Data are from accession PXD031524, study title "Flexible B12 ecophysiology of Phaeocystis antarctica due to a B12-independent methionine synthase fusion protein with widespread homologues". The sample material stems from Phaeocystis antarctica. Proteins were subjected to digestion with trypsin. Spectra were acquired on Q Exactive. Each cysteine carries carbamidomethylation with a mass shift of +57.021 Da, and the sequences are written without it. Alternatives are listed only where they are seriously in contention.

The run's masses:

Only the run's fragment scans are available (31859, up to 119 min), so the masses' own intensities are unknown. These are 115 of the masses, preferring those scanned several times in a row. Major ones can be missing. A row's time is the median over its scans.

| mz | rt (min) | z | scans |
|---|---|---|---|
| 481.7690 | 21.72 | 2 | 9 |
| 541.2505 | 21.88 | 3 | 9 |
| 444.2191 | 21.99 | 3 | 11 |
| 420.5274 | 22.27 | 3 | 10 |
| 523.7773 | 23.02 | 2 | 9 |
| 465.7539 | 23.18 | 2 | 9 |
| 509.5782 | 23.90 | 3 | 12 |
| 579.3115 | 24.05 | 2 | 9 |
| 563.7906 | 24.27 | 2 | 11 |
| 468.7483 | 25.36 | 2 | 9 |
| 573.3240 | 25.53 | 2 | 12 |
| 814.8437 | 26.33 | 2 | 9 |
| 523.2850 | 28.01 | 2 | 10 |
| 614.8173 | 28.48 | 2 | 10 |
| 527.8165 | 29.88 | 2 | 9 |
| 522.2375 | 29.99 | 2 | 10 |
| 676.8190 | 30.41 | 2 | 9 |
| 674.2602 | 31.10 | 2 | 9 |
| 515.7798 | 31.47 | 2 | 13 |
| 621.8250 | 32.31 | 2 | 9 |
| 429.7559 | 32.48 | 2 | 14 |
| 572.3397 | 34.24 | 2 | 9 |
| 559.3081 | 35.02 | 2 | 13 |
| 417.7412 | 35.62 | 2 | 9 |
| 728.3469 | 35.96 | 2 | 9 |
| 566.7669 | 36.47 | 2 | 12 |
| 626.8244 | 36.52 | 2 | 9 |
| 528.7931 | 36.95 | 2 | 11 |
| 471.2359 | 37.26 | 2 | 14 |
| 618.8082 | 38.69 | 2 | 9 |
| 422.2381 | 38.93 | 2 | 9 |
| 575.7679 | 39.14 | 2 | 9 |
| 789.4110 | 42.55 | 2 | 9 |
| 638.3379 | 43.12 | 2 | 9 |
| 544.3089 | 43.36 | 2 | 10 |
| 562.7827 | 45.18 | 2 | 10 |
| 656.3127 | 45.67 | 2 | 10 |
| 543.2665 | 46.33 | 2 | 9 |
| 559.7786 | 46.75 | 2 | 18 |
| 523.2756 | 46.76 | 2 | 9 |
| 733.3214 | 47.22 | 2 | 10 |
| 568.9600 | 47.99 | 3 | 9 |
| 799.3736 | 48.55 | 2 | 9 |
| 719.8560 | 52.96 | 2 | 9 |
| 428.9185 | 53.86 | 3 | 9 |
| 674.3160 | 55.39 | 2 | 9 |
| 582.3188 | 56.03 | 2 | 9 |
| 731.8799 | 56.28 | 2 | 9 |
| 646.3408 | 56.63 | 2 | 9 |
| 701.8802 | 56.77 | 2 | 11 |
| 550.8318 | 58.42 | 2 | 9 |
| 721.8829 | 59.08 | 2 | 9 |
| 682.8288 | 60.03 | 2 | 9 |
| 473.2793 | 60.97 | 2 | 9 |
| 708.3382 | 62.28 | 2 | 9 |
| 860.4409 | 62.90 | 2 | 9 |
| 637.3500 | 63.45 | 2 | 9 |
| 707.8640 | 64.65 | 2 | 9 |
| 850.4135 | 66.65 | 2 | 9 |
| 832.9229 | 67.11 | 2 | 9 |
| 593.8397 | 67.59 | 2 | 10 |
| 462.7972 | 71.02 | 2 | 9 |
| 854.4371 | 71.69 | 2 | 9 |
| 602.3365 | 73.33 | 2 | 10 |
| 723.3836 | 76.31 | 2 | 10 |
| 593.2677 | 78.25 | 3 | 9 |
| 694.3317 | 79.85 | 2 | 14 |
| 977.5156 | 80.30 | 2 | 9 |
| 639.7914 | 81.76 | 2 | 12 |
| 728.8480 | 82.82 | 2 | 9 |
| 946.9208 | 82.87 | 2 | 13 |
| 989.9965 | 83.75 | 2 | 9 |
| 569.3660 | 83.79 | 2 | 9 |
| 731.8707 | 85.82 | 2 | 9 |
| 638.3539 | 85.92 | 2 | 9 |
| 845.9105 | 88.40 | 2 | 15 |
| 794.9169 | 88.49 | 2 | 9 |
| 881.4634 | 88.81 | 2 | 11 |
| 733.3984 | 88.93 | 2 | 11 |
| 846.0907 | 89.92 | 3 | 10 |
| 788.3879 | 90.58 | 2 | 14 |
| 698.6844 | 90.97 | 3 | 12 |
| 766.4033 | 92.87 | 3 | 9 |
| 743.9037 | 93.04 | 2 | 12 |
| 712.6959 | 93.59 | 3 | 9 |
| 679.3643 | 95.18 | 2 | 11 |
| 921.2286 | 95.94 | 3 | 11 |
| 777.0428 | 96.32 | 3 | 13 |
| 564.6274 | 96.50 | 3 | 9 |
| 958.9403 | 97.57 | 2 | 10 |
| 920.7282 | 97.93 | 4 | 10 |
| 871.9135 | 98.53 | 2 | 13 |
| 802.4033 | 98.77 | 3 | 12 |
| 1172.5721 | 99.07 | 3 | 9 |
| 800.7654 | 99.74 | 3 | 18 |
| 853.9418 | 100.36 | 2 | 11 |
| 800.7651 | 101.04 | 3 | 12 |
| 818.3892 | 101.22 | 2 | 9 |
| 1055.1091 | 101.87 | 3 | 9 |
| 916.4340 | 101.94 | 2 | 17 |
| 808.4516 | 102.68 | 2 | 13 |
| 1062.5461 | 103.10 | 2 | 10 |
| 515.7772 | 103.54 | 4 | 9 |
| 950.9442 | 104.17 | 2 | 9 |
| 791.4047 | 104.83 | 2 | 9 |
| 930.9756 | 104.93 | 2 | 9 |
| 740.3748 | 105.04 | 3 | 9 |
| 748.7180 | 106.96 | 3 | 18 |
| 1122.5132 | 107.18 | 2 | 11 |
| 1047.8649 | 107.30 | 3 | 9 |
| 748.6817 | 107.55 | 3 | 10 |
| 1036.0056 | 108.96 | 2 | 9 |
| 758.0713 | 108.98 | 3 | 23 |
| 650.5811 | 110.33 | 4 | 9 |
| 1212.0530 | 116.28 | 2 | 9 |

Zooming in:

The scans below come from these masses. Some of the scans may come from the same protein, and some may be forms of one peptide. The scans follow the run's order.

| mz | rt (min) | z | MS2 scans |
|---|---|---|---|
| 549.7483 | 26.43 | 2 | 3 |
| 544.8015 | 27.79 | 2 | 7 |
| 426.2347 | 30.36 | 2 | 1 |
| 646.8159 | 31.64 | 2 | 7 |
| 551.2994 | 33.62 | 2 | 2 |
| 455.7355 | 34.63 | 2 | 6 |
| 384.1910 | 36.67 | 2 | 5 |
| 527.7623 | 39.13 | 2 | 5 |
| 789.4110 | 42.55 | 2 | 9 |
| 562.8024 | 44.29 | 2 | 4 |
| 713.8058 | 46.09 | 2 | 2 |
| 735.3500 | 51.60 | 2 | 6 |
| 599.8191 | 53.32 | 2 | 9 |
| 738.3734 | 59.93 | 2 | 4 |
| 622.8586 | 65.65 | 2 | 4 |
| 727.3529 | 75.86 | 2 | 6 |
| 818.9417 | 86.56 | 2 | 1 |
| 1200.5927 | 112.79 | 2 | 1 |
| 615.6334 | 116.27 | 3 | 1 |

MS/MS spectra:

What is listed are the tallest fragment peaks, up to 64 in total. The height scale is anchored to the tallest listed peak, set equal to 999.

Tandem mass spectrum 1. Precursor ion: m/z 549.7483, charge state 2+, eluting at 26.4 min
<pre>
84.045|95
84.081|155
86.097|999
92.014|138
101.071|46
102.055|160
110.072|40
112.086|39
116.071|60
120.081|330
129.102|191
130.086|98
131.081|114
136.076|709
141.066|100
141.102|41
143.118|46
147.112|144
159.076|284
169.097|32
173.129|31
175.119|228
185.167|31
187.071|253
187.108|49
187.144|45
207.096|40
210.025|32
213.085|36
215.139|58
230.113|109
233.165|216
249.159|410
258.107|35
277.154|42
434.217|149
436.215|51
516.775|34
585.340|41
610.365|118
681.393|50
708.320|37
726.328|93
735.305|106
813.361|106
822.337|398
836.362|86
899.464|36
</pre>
Proposed sequence: LYSGEDGMAR
Probability: 0.90
Other candidates: none
Protein: 4-hydroxy-tetrahydrodipicolinate synthase (PANT1444_LOCUS12513, A0A7S0ES80)
Fragment annotation:
86.097 Imm-L/I
136.076 Imm-Y
249.159 a2
822.337 y8
159.076 internal GE-CO
187.071 internal GE
175.119 y1
102.055 Imm-E
434.217 y4
735.305 y7
84.045 Imm-E-H2O
277.154 b2
112.086 Imm-R-NH3

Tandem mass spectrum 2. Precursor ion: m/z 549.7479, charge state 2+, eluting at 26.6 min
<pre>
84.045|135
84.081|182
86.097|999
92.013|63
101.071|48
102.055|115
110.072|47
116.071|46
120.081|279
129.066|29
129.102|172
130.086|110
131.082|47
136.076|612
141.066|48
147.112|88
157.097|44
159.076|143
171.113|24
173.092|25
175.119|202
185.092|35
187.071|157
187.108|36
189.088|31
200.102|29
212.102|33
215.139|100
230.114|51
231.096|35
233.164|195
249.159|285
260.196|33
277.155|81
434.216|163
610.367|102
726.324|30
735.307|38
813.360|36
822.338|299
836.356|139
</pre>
The same precursor as scan 1 and at about the same time. The peaks in common include scan 1's b2, y1, y4, y7 and y8.
Proposed sequence: LYSGEDGMAR
Probability: 0.90
Other candidates: none
Protein: 4-hydroxy-tetrahydrodipicolinate synthase (PANT1444_LOCUS12513, A0A7S0ES80)
Fragment annotation:
86.097 Imm-L/I
136.076 Imm-Y
822.338 y8
249.159 a2
175.119 y1
434.216 y4
187.071 internal GE
159.076 internal GE-CO
84.045 Imm-E-H2O
102.055 Imm-E
277.155 b2
735.307 y7

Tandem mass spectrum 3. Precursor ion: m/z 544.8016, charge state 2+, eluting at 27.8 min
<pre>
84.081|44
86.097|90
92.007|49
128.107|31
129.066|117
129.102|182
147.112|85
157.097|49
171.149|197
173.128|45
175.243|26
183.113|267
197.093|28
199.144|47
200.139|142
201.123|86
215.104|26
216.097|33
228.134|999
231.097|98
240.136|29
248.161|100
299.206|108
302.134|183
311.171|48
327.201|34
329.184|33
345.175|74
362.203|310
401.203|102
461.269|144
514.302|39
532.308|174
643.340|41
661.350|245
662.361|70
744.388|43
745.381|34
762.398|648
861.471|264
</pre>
Proposed sequence: AGVVTEAVNTK
Probability: 0.99
Other candidates: none
Protein: Uncharacterized protein (PANT1444_LOCUS10839, A0A7S0EMT2)
Fragment annotation:
228.134 b3
762.398 y7
362.203 y3
183.113 internal VT-H2O
861.471 y8
661.350 y6
171.149 internal VV-CO
302.134 internal TEA
129.102 y1-H2O
532.308 y5
461.269 y4
200.139 a3
129.066 b2
299.206 a4
401.203 internal VTEA
248.161 y2
231.097 internal TE
201.123 internal VT
147.112 y1
345.175 y3-NH3
157.097 internal GV
199.144 internal VV
173.128 internal VT-CO
84.081 Imm-K-NH3
744.388 y7-H2O
643.340 y6-H2O
514.302 y5-H2O
745.381 y7-NH3
327.201 b4
216.097 internal NT

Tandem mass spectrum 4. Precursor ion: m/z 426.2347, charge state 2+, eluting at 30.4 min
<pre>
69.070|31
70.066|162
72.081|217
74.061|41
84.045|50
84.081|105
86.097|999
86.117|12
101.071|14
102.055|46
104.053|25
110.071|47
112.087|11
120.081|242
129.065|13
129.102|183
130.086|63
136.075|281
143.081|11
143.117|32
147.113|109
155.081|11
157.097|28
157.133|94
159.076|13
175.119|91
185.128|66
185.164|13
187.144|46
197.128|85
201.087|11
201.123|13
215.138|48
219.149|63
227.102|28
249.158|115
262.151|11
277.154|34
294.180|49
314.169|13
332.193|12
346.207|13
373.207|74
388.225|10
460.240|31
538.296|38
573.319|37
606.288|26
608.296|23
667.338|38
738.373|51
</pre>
Proposed sequence: IAELYSR
Probability: 0.50
Other candidates: none
Protein: Tubulin/FtsZ 2-layer sandwich domain-containing protein (PANT1444_LOCUS2142, A0A7S0HDG0), if the peptide is right
Fragment annotation:
86.097 Imm-L/I
136.075 Imm-Y
249.158 internal LY-CO
157.133 a2
175.119 y1
185.128 b2
738.373 y6
84.045 Imm-E-H2O
102.055 Imm-E
538.296 y4
667.338 y5
277.154 internal LY
314.169 b3
201.087 internal AE
262.151 y2
112.087 Imm-R-NH3

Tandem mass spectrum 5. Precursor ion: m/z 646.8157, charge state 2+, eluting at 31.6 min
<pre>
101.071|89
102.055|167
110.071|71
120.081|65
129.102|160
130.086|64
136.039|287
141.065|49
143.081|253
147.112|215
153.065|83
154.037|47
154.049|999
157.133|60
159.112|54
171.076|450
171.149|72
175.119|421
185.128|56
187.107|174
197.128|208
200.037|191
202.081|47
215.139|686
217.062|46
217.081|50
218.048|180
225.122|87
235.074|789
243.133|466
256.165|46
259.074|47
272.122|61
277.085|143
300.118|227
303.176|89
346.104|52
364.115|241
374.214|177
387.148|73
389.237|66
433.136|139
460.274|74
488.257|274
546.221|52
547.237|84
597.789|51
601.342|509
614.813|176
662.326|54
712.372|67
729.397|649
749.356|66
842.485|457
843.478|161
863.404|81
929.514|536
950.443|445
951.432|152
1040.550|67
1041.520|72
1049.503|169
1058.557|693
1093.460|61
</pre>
Proposed sequence: SM(+15.99)ESLQLNAQR
Probability: 0.99
Other candidates: none
Protein: 60S ribosomal protein L13 (PANT1444_LOCUS20532, A0A7S0I4P0)
Fragment annotation:
235.074 b2
1058.557 y9
729.397 y6
929.514 y8
601.342 y5
842.485 y7
171.076 b2-CH4SO
175.119 y1
488.257 y4
364.115 b3
300.118 b3-CH4SO
374.214 y3
614.813 precursor-CH4SO²⁺
102.055 Imm-E
277.085 internal M(+15.99)E
433.136 b4-H2O
101.071 Imm-Q
303.176 y2
387.148 b4-CH4SO
712.372 y6-NH3
1040.550 y9-H2O
546.221 b5-H2O
346.104 b3-H2O
217.081 internal ES
259.074 internal M(+15.99)E-H2O
217.062 b2-H2O

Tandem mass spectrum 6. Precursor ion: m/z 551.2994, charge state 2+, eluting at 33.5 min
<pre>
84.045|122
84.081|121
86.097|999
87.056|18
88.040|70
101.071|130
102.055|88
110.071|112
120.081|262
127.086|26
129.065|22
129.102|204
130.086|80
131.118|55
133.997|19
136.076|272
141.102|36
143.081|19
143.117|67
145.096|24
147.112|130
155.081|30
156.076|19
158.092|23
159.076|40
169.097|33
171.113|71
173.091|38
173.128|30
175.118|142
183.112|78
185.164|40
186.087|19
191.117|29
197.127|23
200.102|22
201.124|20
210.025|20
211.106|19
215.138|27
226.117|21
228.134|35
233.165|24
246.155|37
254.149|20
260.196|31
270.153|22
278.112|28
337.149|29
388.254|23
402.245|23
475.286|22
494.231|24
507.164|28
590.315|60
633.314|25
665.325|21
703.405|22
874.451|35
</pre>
Proposed sequence: LNGNLDSGALK
Probability: 0.99
Other candidates: none
Protein: proton-translocating NAD(P)(+) transhydrogenase (PANT1444_LOCUS2864, A0A7S0E390)
Fragment annotation:
86.097 Imm-L/I
129.102 y1-H2O
147.112 y1
84.081 Imm-K-NH3
130.086 y1-NH3
88.040 Imm-D
590.315 y6
228.134 b2
260.196 y2
388.254 y4
475.286 y5
211.106 b2-NH3
87.056 Imm-N

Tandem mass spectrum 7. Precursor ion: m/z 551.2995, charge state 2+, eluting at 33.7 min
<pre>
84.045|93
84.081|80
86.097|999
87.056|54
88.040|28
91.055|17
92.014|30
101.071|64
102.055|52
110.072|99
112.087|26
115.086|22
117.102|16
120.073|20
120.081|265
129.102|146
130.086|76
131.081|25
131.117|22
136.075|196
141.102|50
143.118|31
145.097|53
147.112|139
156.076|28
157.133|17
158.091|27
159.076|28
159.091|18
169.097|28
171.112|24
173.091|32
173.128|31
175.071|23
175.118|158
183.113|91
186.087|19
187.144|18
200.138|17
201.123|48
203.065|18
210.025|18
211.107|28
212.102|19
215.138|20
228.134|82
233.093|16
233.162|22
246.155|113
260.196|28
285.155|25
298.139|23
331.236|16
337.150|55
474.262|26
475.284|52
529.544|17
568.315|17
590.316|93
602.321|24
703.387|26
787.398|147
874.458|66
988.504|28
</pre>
The same precursor as scan 6 and at about the same time. The peaks in common include that scan's b2, y1, y2, y5 and y6.
Proposed sequence: LNGNLDSGALK
Probability: 0.99
Other candidates: none
Protein: proton-translocating NAD(P)(+) transhydrogenase (PANT1444_LOCUS2864, A0A7S0E390)
Fragment annotation:
86.097 Imm-L/I
129.102 y1-H2O
147.112 y1
590.316 y6
228.134 b2
84.081 Imm-K-NH3
130.086 y1-NH3
874.458 y9
87.056 Imm-N
475.284 y5
211.107 b2-NH3
88.040 Imm-D
988.504 y10
260.196 y2
703.387 y7
285.155 b3
200.138 a2
331.236 y3

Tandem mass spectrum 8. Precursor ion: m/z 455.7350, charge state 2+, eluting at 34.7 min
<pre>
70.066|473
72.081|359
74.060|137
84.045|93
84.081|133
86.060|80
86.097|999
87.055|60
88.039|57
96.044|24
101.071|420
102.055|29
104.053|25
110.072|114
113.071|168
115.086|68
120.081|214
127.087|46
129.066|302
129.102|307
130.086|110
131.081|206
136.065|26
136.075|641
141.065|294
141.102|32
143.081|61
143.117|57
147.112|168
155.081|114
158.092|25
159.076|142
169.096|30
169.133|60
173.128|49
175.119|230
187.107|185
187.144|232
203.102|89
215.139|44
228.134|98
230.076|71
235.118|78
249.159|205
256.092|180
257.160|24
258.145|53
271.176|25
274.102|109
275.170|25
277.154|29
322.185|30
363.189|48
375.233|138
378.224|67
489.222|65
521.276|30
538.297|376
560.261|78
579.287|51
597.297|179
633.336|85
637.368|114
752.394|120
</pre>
Proposed sequence: GTDVYSLR
Probability: 0.99
Other candidates: none
Protein: Uncharacterized protein (PANT1444_LOCUS2509, A0A7S0HBH7)
Fragment annotation:
86.097 Imm-L/I
136.075 Imm-Y
538.297 y4
72.081 Imm-V
141.065 b2-H2O
175.119 y1
131.081 a2
256.092 b3-H2O
159.076 b2
375.233 y3
74.060 Imm-T
752.394 y6
637.368 y5
274.102 b3
88.039 Imm-D
521.276 y4-NH3
271.176 y2-NH3
158.092 y1-NH3

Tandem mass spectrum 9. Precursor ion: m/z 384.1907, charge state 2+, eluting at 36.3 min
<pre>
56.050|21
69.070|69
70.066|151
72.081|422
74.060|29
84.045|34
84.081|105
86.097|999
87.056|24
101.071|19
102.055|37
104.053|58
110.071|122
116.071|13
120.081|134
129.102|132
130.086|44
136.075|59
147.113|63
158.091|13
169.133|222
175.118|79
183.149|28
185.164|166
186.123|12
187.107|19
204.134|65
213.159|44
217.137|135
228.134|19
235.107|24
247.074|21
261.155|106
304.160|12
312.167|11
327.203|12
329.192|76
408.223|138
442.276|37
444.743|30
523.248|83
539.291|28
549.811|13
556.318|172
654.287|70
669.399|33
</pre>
Proposed sequence: IMDFGGK
Probability: 0.99
Other candidates: none
Protein: ATP synthase subunit alpha (PANT1444_LOCUS12578, A0A7S0HS29)
Fragment annotation:
86.097 Imm-L/I
408.223 y4
217.137 a2
120.081 Imm-F
129.102 y1-H2O
261.155 y3
84.081 Imm-K-NH3
523.248 y5
654.287 y6
204.134 y2
147.113 y1
104.053 Imm-M
130.086 y1-NH3
247.074 internal MD
187.107 y2-NH3
186.123 y2-H2O

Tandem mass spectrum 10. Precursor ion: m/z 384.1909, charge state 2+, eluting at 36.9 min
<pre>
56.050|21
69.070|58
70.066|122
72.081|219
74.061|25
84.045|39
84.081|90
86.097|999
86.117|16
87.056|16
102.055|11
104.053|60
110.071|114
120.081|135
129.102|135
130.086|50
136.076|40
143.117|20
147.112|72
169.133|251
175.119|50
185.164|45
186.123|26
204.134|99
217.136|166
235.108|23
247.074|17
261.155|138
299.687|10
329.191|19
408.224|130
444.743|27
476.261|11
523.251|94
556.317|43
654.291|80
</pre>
The same precursor as scan 9. Shared peaks include scan 9's y1, y2, y3, y4, y5 and y6.
Proposed sequence: IMDFGGK
Probability: 0.99
Other candidates: none
Protein: ATP synthase subunit alpha (PANT1444_LOCUS12578, A0A7S0HS29)
Fragment annotation:
86.097 Imm-L/I
217.136 a2
261.155 y3
120.081 Imm-F
129.102 y1-H2O
408.224 y4
204.134 y2
523.251 y5
84.081 Imm-K-NH3
654.291 y6
147.112 y1
104.053 Imm-M
130.086 y1-NH3
186.123 y2-H2O
247.074 internal MD

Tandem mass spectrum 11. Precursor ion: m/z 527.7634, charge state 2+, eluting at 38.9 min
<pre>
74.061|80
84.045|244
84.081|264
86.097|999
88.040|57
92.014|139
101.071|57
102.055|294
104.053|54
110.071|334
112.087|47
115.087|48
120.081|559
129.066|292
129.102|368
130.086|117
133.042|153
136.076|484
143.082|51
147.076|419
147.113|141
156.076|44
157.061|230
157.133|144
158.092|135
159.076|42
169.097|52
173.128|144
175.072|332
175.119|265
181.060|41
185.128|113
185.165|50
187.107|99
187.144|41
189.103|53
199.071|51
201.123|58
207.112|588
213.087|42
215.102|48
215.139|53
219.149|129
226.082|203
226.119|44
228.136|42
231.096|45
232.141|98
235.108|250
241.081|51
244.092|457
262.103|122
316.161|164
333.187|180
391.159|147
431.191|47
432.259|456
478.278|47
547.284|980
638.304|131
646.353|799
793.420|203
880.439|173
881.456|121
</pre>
Proposed sequence: none found

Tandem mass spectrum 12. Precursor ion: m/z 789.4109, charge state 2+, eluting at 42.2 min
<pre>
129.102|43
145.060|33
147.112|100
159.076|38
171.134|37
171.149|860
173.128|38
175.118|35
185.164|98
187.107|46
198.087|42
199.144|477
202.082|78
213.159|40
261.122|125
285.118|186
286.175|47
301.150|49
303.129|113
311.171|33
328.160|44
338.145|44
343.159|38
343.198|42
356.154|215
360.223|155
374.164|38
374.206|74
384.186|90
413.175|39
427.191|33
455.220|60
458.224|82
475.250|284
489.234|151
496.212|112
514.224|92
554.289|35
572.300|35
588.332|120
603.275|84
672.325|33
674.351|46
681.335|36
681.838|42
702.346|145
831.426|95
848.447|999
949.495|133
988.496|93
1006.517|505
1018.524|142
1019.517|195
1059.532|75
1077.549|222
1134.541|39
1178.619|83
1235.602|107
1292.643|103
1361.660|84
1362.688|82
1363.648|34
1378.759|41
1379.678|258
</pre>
Proposed sequence: VVSGGTAGTPYIDNVK
Probability: 0.99
Other candidates: none
Protein: Uncharacterized protein (PANT1444_LOCUS2509, A0A7S0HBH7)
Fragment annotation:
848.447 y7
171.149 a2
1006.517 y9
199.144 b2
475.250 y4
1379.678 y14
1077.549 y10
360.223 y3
489.234 internal PYID
702.346 internal PYIDNV
949.495 y8
261.122 internal PY
588.332 y5
303.129 internal SGGT
1292.643 y13
147.112 y1
831.426 y7-NH3
1361.660 y14-H2O
603.275 internal PYIDN
458.224 y4-NH3
202.082 internal SGG
374.206 internal PYI
301.150 internal VSGG
286.175 b3
187.107 internal VS
129.102 y1-H2O
343.198 b4
681.838 y14-H2O²⁺ 13C
343.159 internal IDN
159.076 internal GT
681.335 y14-H2O²⁺
572.300 b7
554.289 b7-H2O
145.060 internal SG

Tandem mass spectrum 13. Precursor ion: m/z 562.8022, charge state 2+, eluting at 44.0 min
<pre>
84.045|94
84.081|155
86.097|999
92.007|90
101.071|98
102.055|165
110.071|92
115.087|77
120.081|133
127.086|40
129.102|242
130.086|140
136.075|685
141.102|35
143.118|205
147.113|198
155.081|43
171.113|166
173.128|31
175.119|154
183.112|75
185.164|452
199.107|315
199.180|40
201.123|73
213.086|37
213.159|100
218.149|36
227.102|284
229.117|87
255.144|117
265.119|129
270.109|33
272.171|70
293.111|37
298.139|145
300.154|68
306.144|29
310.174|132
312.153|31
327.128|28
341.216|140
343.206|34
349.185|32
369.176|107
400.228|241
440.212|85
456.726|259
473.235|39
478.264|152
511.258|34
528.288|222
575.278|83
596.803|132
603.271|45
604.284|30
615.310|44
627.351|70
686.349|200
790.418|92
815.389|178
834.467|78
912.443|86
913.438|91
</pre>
Proposed sequence: not identified

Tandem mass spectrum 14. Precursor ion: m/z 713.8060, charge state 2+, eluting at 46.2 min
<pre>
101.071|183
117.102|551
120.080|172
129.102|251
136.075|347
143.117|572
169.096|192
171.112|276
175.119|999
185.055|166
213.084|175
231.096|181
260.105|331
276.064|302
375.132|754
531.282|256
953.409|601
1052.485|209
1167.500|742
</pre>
Proposed sequence: VCDVCFDQVER
Probability: 0.99
Other candidates: none
Protein: HECT-type E3 ubiquitin transferase (PANT1444_LOCUS21541, A0A7S0NG53)
Fragment annotation:
175.119 y1
375.132 b3
1167.500 y9
953.409 y7
260.105 b2
276.064 internal CD
531.282 y4
1052.485 y8
101.071 Imm-Q
120.080 Imm-F

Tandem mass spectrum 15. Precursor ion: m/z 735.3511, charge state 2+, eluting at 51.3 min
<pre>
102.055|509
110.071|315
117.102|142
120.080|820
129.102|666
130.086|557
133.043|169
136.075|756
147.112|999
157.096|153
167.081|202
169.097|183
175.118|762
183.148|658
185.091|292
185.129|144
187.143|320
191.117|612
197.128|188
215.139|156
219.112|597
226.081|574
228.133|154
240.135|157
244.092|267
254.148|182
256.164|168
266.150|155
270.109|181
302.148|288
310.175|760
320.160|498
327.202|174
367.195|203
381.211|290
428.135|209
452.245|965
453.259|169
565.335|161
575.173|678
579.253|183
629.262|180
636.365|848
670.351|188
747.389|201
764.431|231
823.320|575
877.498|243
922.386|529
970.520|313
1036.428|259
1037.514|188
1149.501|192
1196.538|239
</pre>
Proposed sequence: ENSDM(+15.99)LQAIAAYK
Probability: 0.99
Other candidates: none
Protein: Uncharacterized protein (PANT1444_LOCUS2509, A0A7S0HBH7)
Fragment annotation:
147.112 y1
452.245 y4
636.365 y6
310.175 y2
136.075 Imm-Y
575.173 b5-H2O
129.102 y1-H2O
226.081 b2-H2O
130.086 y1-NH3
102.055 a1
381.211 y3
244.092 b2
877.498 y8
764.431 y7
428.135 b4-H2O
747.389 y7-NH3
327.202 internal AIAA
256.164 internal AIA
565.335 y5
185.129 internal AI

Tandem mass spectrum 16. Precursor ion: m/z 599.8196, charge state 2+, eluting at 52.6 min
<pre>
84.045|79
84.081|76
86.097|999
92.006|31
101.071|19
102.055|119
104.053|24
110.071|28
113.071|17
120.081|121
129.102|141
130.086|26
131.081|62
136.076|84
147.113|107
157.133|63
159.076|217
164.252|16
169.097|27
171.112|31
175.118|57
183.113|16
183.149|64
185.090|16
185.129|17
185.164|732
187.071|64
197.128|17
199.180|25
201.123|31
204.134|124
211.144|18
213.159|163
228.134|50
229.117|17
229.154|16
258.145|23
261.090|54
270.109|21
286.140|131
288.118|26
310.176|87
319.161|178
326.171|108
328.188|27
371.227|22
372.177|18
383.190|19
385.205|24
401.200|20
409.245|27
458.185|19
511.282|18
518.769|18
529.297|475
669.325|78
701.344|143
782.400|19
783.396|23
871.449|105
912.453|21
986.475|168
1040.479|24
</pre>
Proposed sequence: VIDGLGDPIDGK
Probability: 0.99
Other candidates: none
Protein: ATP synthase subunit alpha (PANT1444_LOCUS12578, A0A7S0HS29)
Fragment annotation:
86.097 Imm-L/I
185.164 a2
529.297 y5
319.161 y3
986.475 y10
213.159 b2
701.344 y7
129.102 y1-H2O
286.140 internal IDG
204.134 y2
326.171 internal DPI
147.113 y1
871.449 y9
310.176 b3-H2O
84.081 Imm-K-NH3
183.149 internal PI-CO
228.134 internal GLG
201.123 internal ID-CO
171.112 internal GL
328.188 b3
130.086 y1-NH3
385.205 b4
270.109 internal GDP
383.190 internal LGDP
211.144 internal PI
511.282 y5-H2O
229.117 internal ID

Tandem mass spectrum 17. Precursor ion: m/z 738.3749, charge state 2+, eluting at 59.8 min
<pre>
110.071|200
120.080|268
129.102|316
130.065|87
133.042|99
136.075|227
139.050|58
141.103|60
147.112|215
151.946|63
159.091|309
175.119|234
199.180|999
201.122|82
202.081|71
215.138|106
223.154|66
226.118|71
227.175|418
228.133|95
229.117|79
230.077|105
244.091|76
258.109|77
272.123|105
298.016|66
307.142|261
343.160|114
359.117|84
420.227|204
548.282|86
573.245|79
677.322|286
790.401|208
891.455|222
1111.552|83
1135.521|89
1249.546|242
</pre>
Proposed sequence: ILNDETIEQLCK
Probability: 0.99
Other candidates: none
Protein: Delta-aminolevulinic acid dehydratase (PANT1444_LOCUS9313, A0A7S0EJM0)
Fragment annotation:
199.180 a2
227.175 b2
129.102 y1-H2O
677.322 y5
307.142 y2
891.455 y7
147.112 y1
790.401 y6
420.227 y3
343.160 internal LND
215.138 internal TI
230.077 internal ND
133.042 Imm-C(cam)
228.133 internal LN
1135.521 y9
548.282 y4
359.117 internal NDE
258.109 internal EQ
202.081 internal ND-CO

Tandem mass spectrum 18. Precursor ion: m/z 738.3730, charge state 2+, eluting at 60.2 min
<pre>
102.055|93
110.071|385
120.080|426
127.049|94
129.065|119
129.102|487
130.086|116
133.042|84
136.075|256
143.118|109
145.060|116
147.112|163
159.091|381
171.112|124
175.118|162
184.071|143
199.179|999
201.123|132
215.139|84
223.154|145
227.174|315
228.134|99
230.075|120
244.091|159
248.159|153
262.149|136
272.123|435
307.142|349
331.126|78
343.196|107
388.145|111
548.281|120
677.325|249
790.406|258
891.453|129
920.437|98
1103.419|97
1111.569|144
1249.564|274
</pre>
The same precursor as scan 17 and at about the same time. Recurring here: that scan's b2, y1, y2, y4, y5, y6 and y7.
Proposed sequence: ILNDETIEQLCK
Probability: 0.99
Other candidates: none
Protein: Delta-aminolevulinic acid dehydratase (PANT1444_LOCUS9313, A0A7S0EJM0)
Fragment annotation:
199.179 a2
129.102 y1-H2O
307.142 y2
227.174 b2
1249.564 y10
790.406 y6
677.325 y5
147.112 y1
891.453 y7
548.281 y4
130.086 y1-NH3
102.055 Imm-E
133.042 Imm-C(cam)

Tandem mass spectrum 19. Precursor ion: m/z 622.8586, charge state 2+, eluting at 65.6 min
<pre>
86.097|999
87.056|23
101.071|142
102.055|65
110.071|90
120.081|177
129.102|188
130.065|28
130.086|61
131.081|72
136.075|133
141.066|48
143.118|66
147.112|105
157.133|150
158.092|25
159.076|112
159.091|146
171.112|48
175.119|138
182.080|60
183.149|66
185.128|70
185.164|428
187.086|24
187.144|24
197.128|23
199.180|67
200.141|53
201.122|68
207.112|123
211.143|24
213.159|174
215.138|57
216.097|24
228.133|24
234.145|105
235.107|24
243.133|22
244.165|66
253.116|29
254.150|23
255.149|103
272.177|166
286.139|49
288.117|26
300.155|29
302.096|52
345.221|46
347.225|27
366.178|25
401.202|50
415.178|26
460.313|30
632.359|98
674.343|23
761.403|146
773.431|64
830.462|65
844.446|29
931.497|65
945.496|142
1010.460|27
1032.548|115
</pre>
Proposed sequence: VLTGIEGDLISK
Probability: 0.99
Other candidates: none
Protein: Uncharacterized protein (PANT1444_LOCUS10839, A0A7S0EMT2)
Fragment annotation:
86.097 Imm-L/I
185.164 a2
129.102 y1-H2O
213.159 b2
761.403 y7
1032.548 y10
159.076 internal TG
147.112 y1
234.145 y2
632.359 y6
131.081 internal TG-CO
201.122 internal IS
143.118 internal GI-CO
931.497 y9
102.055 Imm-E
130.086 y1-NH3
215.138 internal LT
302.096 internal EGD
401.202 internal TGIE
286.139 internal GDL
141.066 internal TG-H2O
171.112 internal GI
460.313 y4
300.155 internal GIE
347.225 y3
415.178 internal IEGD
187.144 internal LT-CO
197.128 internal LT-H2O
243.133 internal IE

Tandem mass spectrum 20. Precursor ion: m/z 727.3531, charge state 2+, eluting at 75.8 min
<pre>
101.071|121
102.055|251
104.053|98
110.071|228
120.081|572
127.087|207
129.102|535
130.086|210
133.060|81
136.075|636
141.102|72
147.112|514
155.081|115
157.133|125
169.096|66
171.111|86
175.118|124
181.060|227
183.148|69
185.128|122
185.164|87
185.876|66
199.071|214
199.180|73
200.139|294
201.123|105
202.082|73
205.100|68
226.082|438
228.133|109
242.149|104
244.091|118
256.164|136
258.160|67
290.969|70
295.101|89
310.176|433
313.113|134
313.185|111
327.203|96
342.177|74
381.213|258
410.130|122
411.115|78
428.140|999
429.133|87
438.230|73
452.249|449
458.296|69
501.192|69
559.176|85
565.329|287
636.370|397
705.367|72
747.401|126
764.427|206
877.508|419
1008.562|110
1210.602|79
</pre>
Compared with scan 15, this peptide measures about 16.00 Da lighter. Shared peaks include scan 15's y1, y2, y3, y4, y5, y6, y7 and y8.
Proposed sequence: ENSDMLQAIAAYK
Probability: 0.99
Other candidates: none
Protein: Uncharacterized protein (PANT1444_LOCUS2509, A0A7S0HBH7)
Fragment annotation:
428.140 b4-H2O
136.075 Imm-Y
129.102 y1-H2O
147.112 y1
452.249 y4
226.082 b2-H2O
310.176 y2
877.508 y8
636.370 y6
565.329 y5
381.213 y3
102.055 a1
130.086 y1-NH3
764.427 y7
256.164 internal AIA
313.113 b3-H2O
747.401 y7-NH3
157.133 internal AI-CO
185.128 internal AI
101.071 Imm-Q
244.091 b2
313.185 internal LQA
1008.562 y9
242.149 internal LQ
104.053 Imm-M
327.203 internal AIAA
429.133 b4-NH3
559.176 b5-H2O
1210.602 y11
202.082 internal NS

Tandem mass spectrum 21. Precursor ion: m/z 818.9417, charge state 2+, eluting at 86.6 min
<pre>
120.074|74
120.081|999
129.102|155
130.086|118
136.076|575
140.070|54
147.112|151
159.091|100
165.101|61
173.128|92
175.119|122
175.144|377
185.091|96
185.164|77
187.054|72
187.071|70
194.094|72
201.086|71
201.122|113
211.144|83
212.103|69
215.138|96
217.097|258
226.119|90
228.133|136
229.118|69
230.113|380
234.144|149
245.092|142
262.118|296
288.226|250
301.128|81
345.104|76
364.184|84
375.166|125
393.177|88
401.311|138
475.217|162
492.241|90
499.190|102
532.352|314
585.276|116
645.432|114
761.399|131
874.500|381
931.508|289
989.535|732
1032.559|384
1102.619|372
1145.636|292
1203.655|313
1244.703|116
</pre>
Compared with scan 19, the neutral mass is about 392.17 Da heavier. The peaks in common include that scan's y1, y2, y7, y9 and y10.
Proposed sequence: QTYVLTGIEGDLISK
Probability: 0.99
Other candidates: none
Protein: Uncharacterized protein (PANT1444_LOCUS10839, A0A7S0EMT2)
Fragment annotation:
136.076 Imm-Y
1032.559 y10
874.500 y8
230.113 b2
1145.636 y11
931.508 y9
475.217 b4-NH3
129.102 y1-H2O
147.112 y1
234.144 y2
761.399 y7
375.166 b3-H2O
130.086 y1-NH3
1244.703 y12
492.241 b4
393.177 b3
364.184 internal TYV
212.103 b2-H2O

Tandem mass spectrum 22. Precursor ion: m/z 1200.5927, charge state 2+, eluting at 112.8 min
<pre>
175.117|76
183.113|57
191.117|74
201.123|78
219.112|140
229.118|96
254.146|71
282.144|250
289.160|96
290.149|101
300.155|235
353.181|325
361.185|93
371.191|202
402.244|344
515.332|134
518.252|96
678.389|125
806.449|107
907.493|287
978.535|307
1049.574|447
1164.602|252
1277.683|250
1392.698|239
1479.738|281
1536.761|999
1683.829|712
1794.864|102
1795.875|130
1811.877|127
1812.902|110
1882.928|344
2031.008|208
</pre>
Proposed sequence: EVAAFAQFGSDLDAATQYLLNR
Probability: 0.99
Other candidates: none
Protein: ATP synthase subunit alpha (PANT1444_LOCUS12578, A0A7S0HS29)
Fragment annotation:
1536.761 y14
1683.829 y15
1049.574 y9
402.244 y3
1882.928 y17
353.181 b4-H2O
978.535 y8
907.493 y7
1479.738 y13
1164.602 y10
282.144 b3-H2O
1277.683 y11
1392.698 y12
300.155 b3
371.191 b4
219.112 internal AF
515.332 y4
1795.875 y16-NH3 13C
1811.877 y16
678.389 y5
806.449 y6
1794.864 y16-NH3
290.149 internal AAF
289.160 y2
229.118 b2
518.252 b5
361.185 internal AAFA
201.123 a2
175.117 y1
191.117 internal AF-CO

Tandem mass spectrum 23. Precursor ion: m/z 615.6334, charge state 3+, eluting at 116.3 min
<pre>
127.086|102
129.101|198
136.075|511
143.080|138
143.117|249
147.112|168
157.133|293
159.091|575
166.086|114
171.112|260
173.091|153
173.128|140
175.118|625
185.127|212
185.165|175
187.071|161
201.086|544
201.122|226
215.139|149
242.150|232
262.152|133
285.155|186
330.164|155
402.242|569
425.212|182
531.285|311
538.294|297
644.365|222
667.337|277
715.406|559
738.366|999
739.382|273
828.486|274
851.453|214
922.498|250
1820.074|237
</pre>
Proposed sequence: AVAMM(+15.99)SNTTAIAELYSR
Probability: 0.55
Other candidates: AVAM(+15.99)MSNTTAIAELYSR (prob. 0.40)
Localization is not certain.
Protein: Tubulin/FtsZ 2-layer sandwich domain-containing protein (PANT1444_LOCUS2142, A0A7S0HDG0)
Fragment annotation for the leading candidate:
738.366 y6
175.118 y1
201.086 internal AE
136.075 Imm-Y
538.294 y4
157.133 internal AI-CO
667.337 y5
171.112 b2
922.498 y8
143.117 a2
242.150 b3
851.453 y7
185.127 internal AI
425.212 y3
173.091 internal TA
262.152 y2

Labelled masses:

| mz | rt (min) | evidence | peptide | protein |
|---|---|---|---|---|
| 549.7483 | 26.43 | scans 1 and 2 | LYSGEDGMAR | 4-hydroxy-tetrahydrodipicolinate synthase (A0A7S0ES80) |
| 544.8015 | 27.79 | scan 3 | AGVVTEAVNTK | Uncharacterized protein (A0A7S0EMT2) |
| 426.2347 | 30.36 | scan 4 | IAELYSR (only a guess) | Tubulin/FtsZ 2-layer sandwich domain-containing protein (A0A7S0HDG0), if the peptide is right |
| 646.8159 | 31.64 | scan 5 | SM(+15.99)ESLQLNAQR | 60S ribosomal protein L13 (A0A7S0I4P0) |
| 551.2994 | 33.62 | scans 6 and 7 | LNGNLDSGALK | proton-translocating NAD(P)(+) transhydrogenase (A0A7S0E390) |
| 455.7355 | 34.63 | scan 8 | GTDVYSLR | Uncharacterized protein (A0A7S0HBH7) |
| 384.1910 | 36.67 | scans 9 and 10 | IMDFGGK | ATP synthase subunit alpha (A0A7S0HS29) |
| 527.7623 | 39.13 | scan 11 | no label | - |
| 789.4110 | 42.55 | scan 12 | VVSGGTAGTPYIDNVK | Uncharacterized protein (A0A7S0HBH7) |
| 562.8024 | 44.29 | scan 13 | no label | - |
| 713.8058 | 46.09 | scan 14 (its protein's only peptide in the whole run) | VCDVCFDQVER | HECT-type E3 ubiquitin transferase (A0A7S0NG53) (rests on one peptide) |
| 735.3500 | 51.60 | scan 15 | ENSDM(+15.99)LQAIAAYK | Uncharacterized protein (A0A7S0HBH7) |
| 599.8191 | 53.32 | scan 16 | VIDGLGDPIDGK | ATP synthase subunit alpha (A0A7S0HS29) |
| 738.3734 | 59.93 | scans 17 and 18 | ILNDETIEQLCK | Delta-aminolevulinic acid dehydratase (A0A7S0EJM0) |
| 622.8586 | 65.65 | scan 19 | VLTGIEGDLISK | Uncharacterized protein (A0A7S0EMT2) |
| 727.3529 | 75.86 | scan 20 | ENSDMLQAIAAYK | Uncharacterized protein (A0A7S0HBH7) |
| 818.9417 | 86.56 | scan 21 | QTYVLTGIEGDLISK | Uncharacterized protein (A0A7S0EMT2) |
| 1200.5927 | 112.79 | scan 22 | EVAAFAQFGSDLDAATQYLLNR | ATP synthase subunit alpha (A0A7S0HS29) |
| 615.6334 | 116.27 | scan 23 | AVAMM(+15.99)SNTTAIAELYSR (site uncertain) | Tubulin/FtsZ 2-layer sandwich domain-containing protein (A0A7S0HDG0) |

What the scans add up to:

- Scans 3, 19 and 21: 3 peptides of Uncharacterized protein (PANT1444_LOCUS10839, A0A7S0EMT2). These scans cover residues 137-147 and 152-166 of its 324 residues.
- Scans 8, 12, 15 and 20: 3 peptides of Uncharacterized protein (PANT1444_LOCUS2509, A0A7S0HBH7). These scans cover residues 80-95, 150-157 and 204-216 of its 220 residues.
- Scans 9, 10, 16 and 22: 3 peptides of ATP synthase subunit alpha (PANT1444_LOCUS12578, A0A7S0HS29). These scans cover residues 67-73, 158-169 and 451-472 of its 565 residues.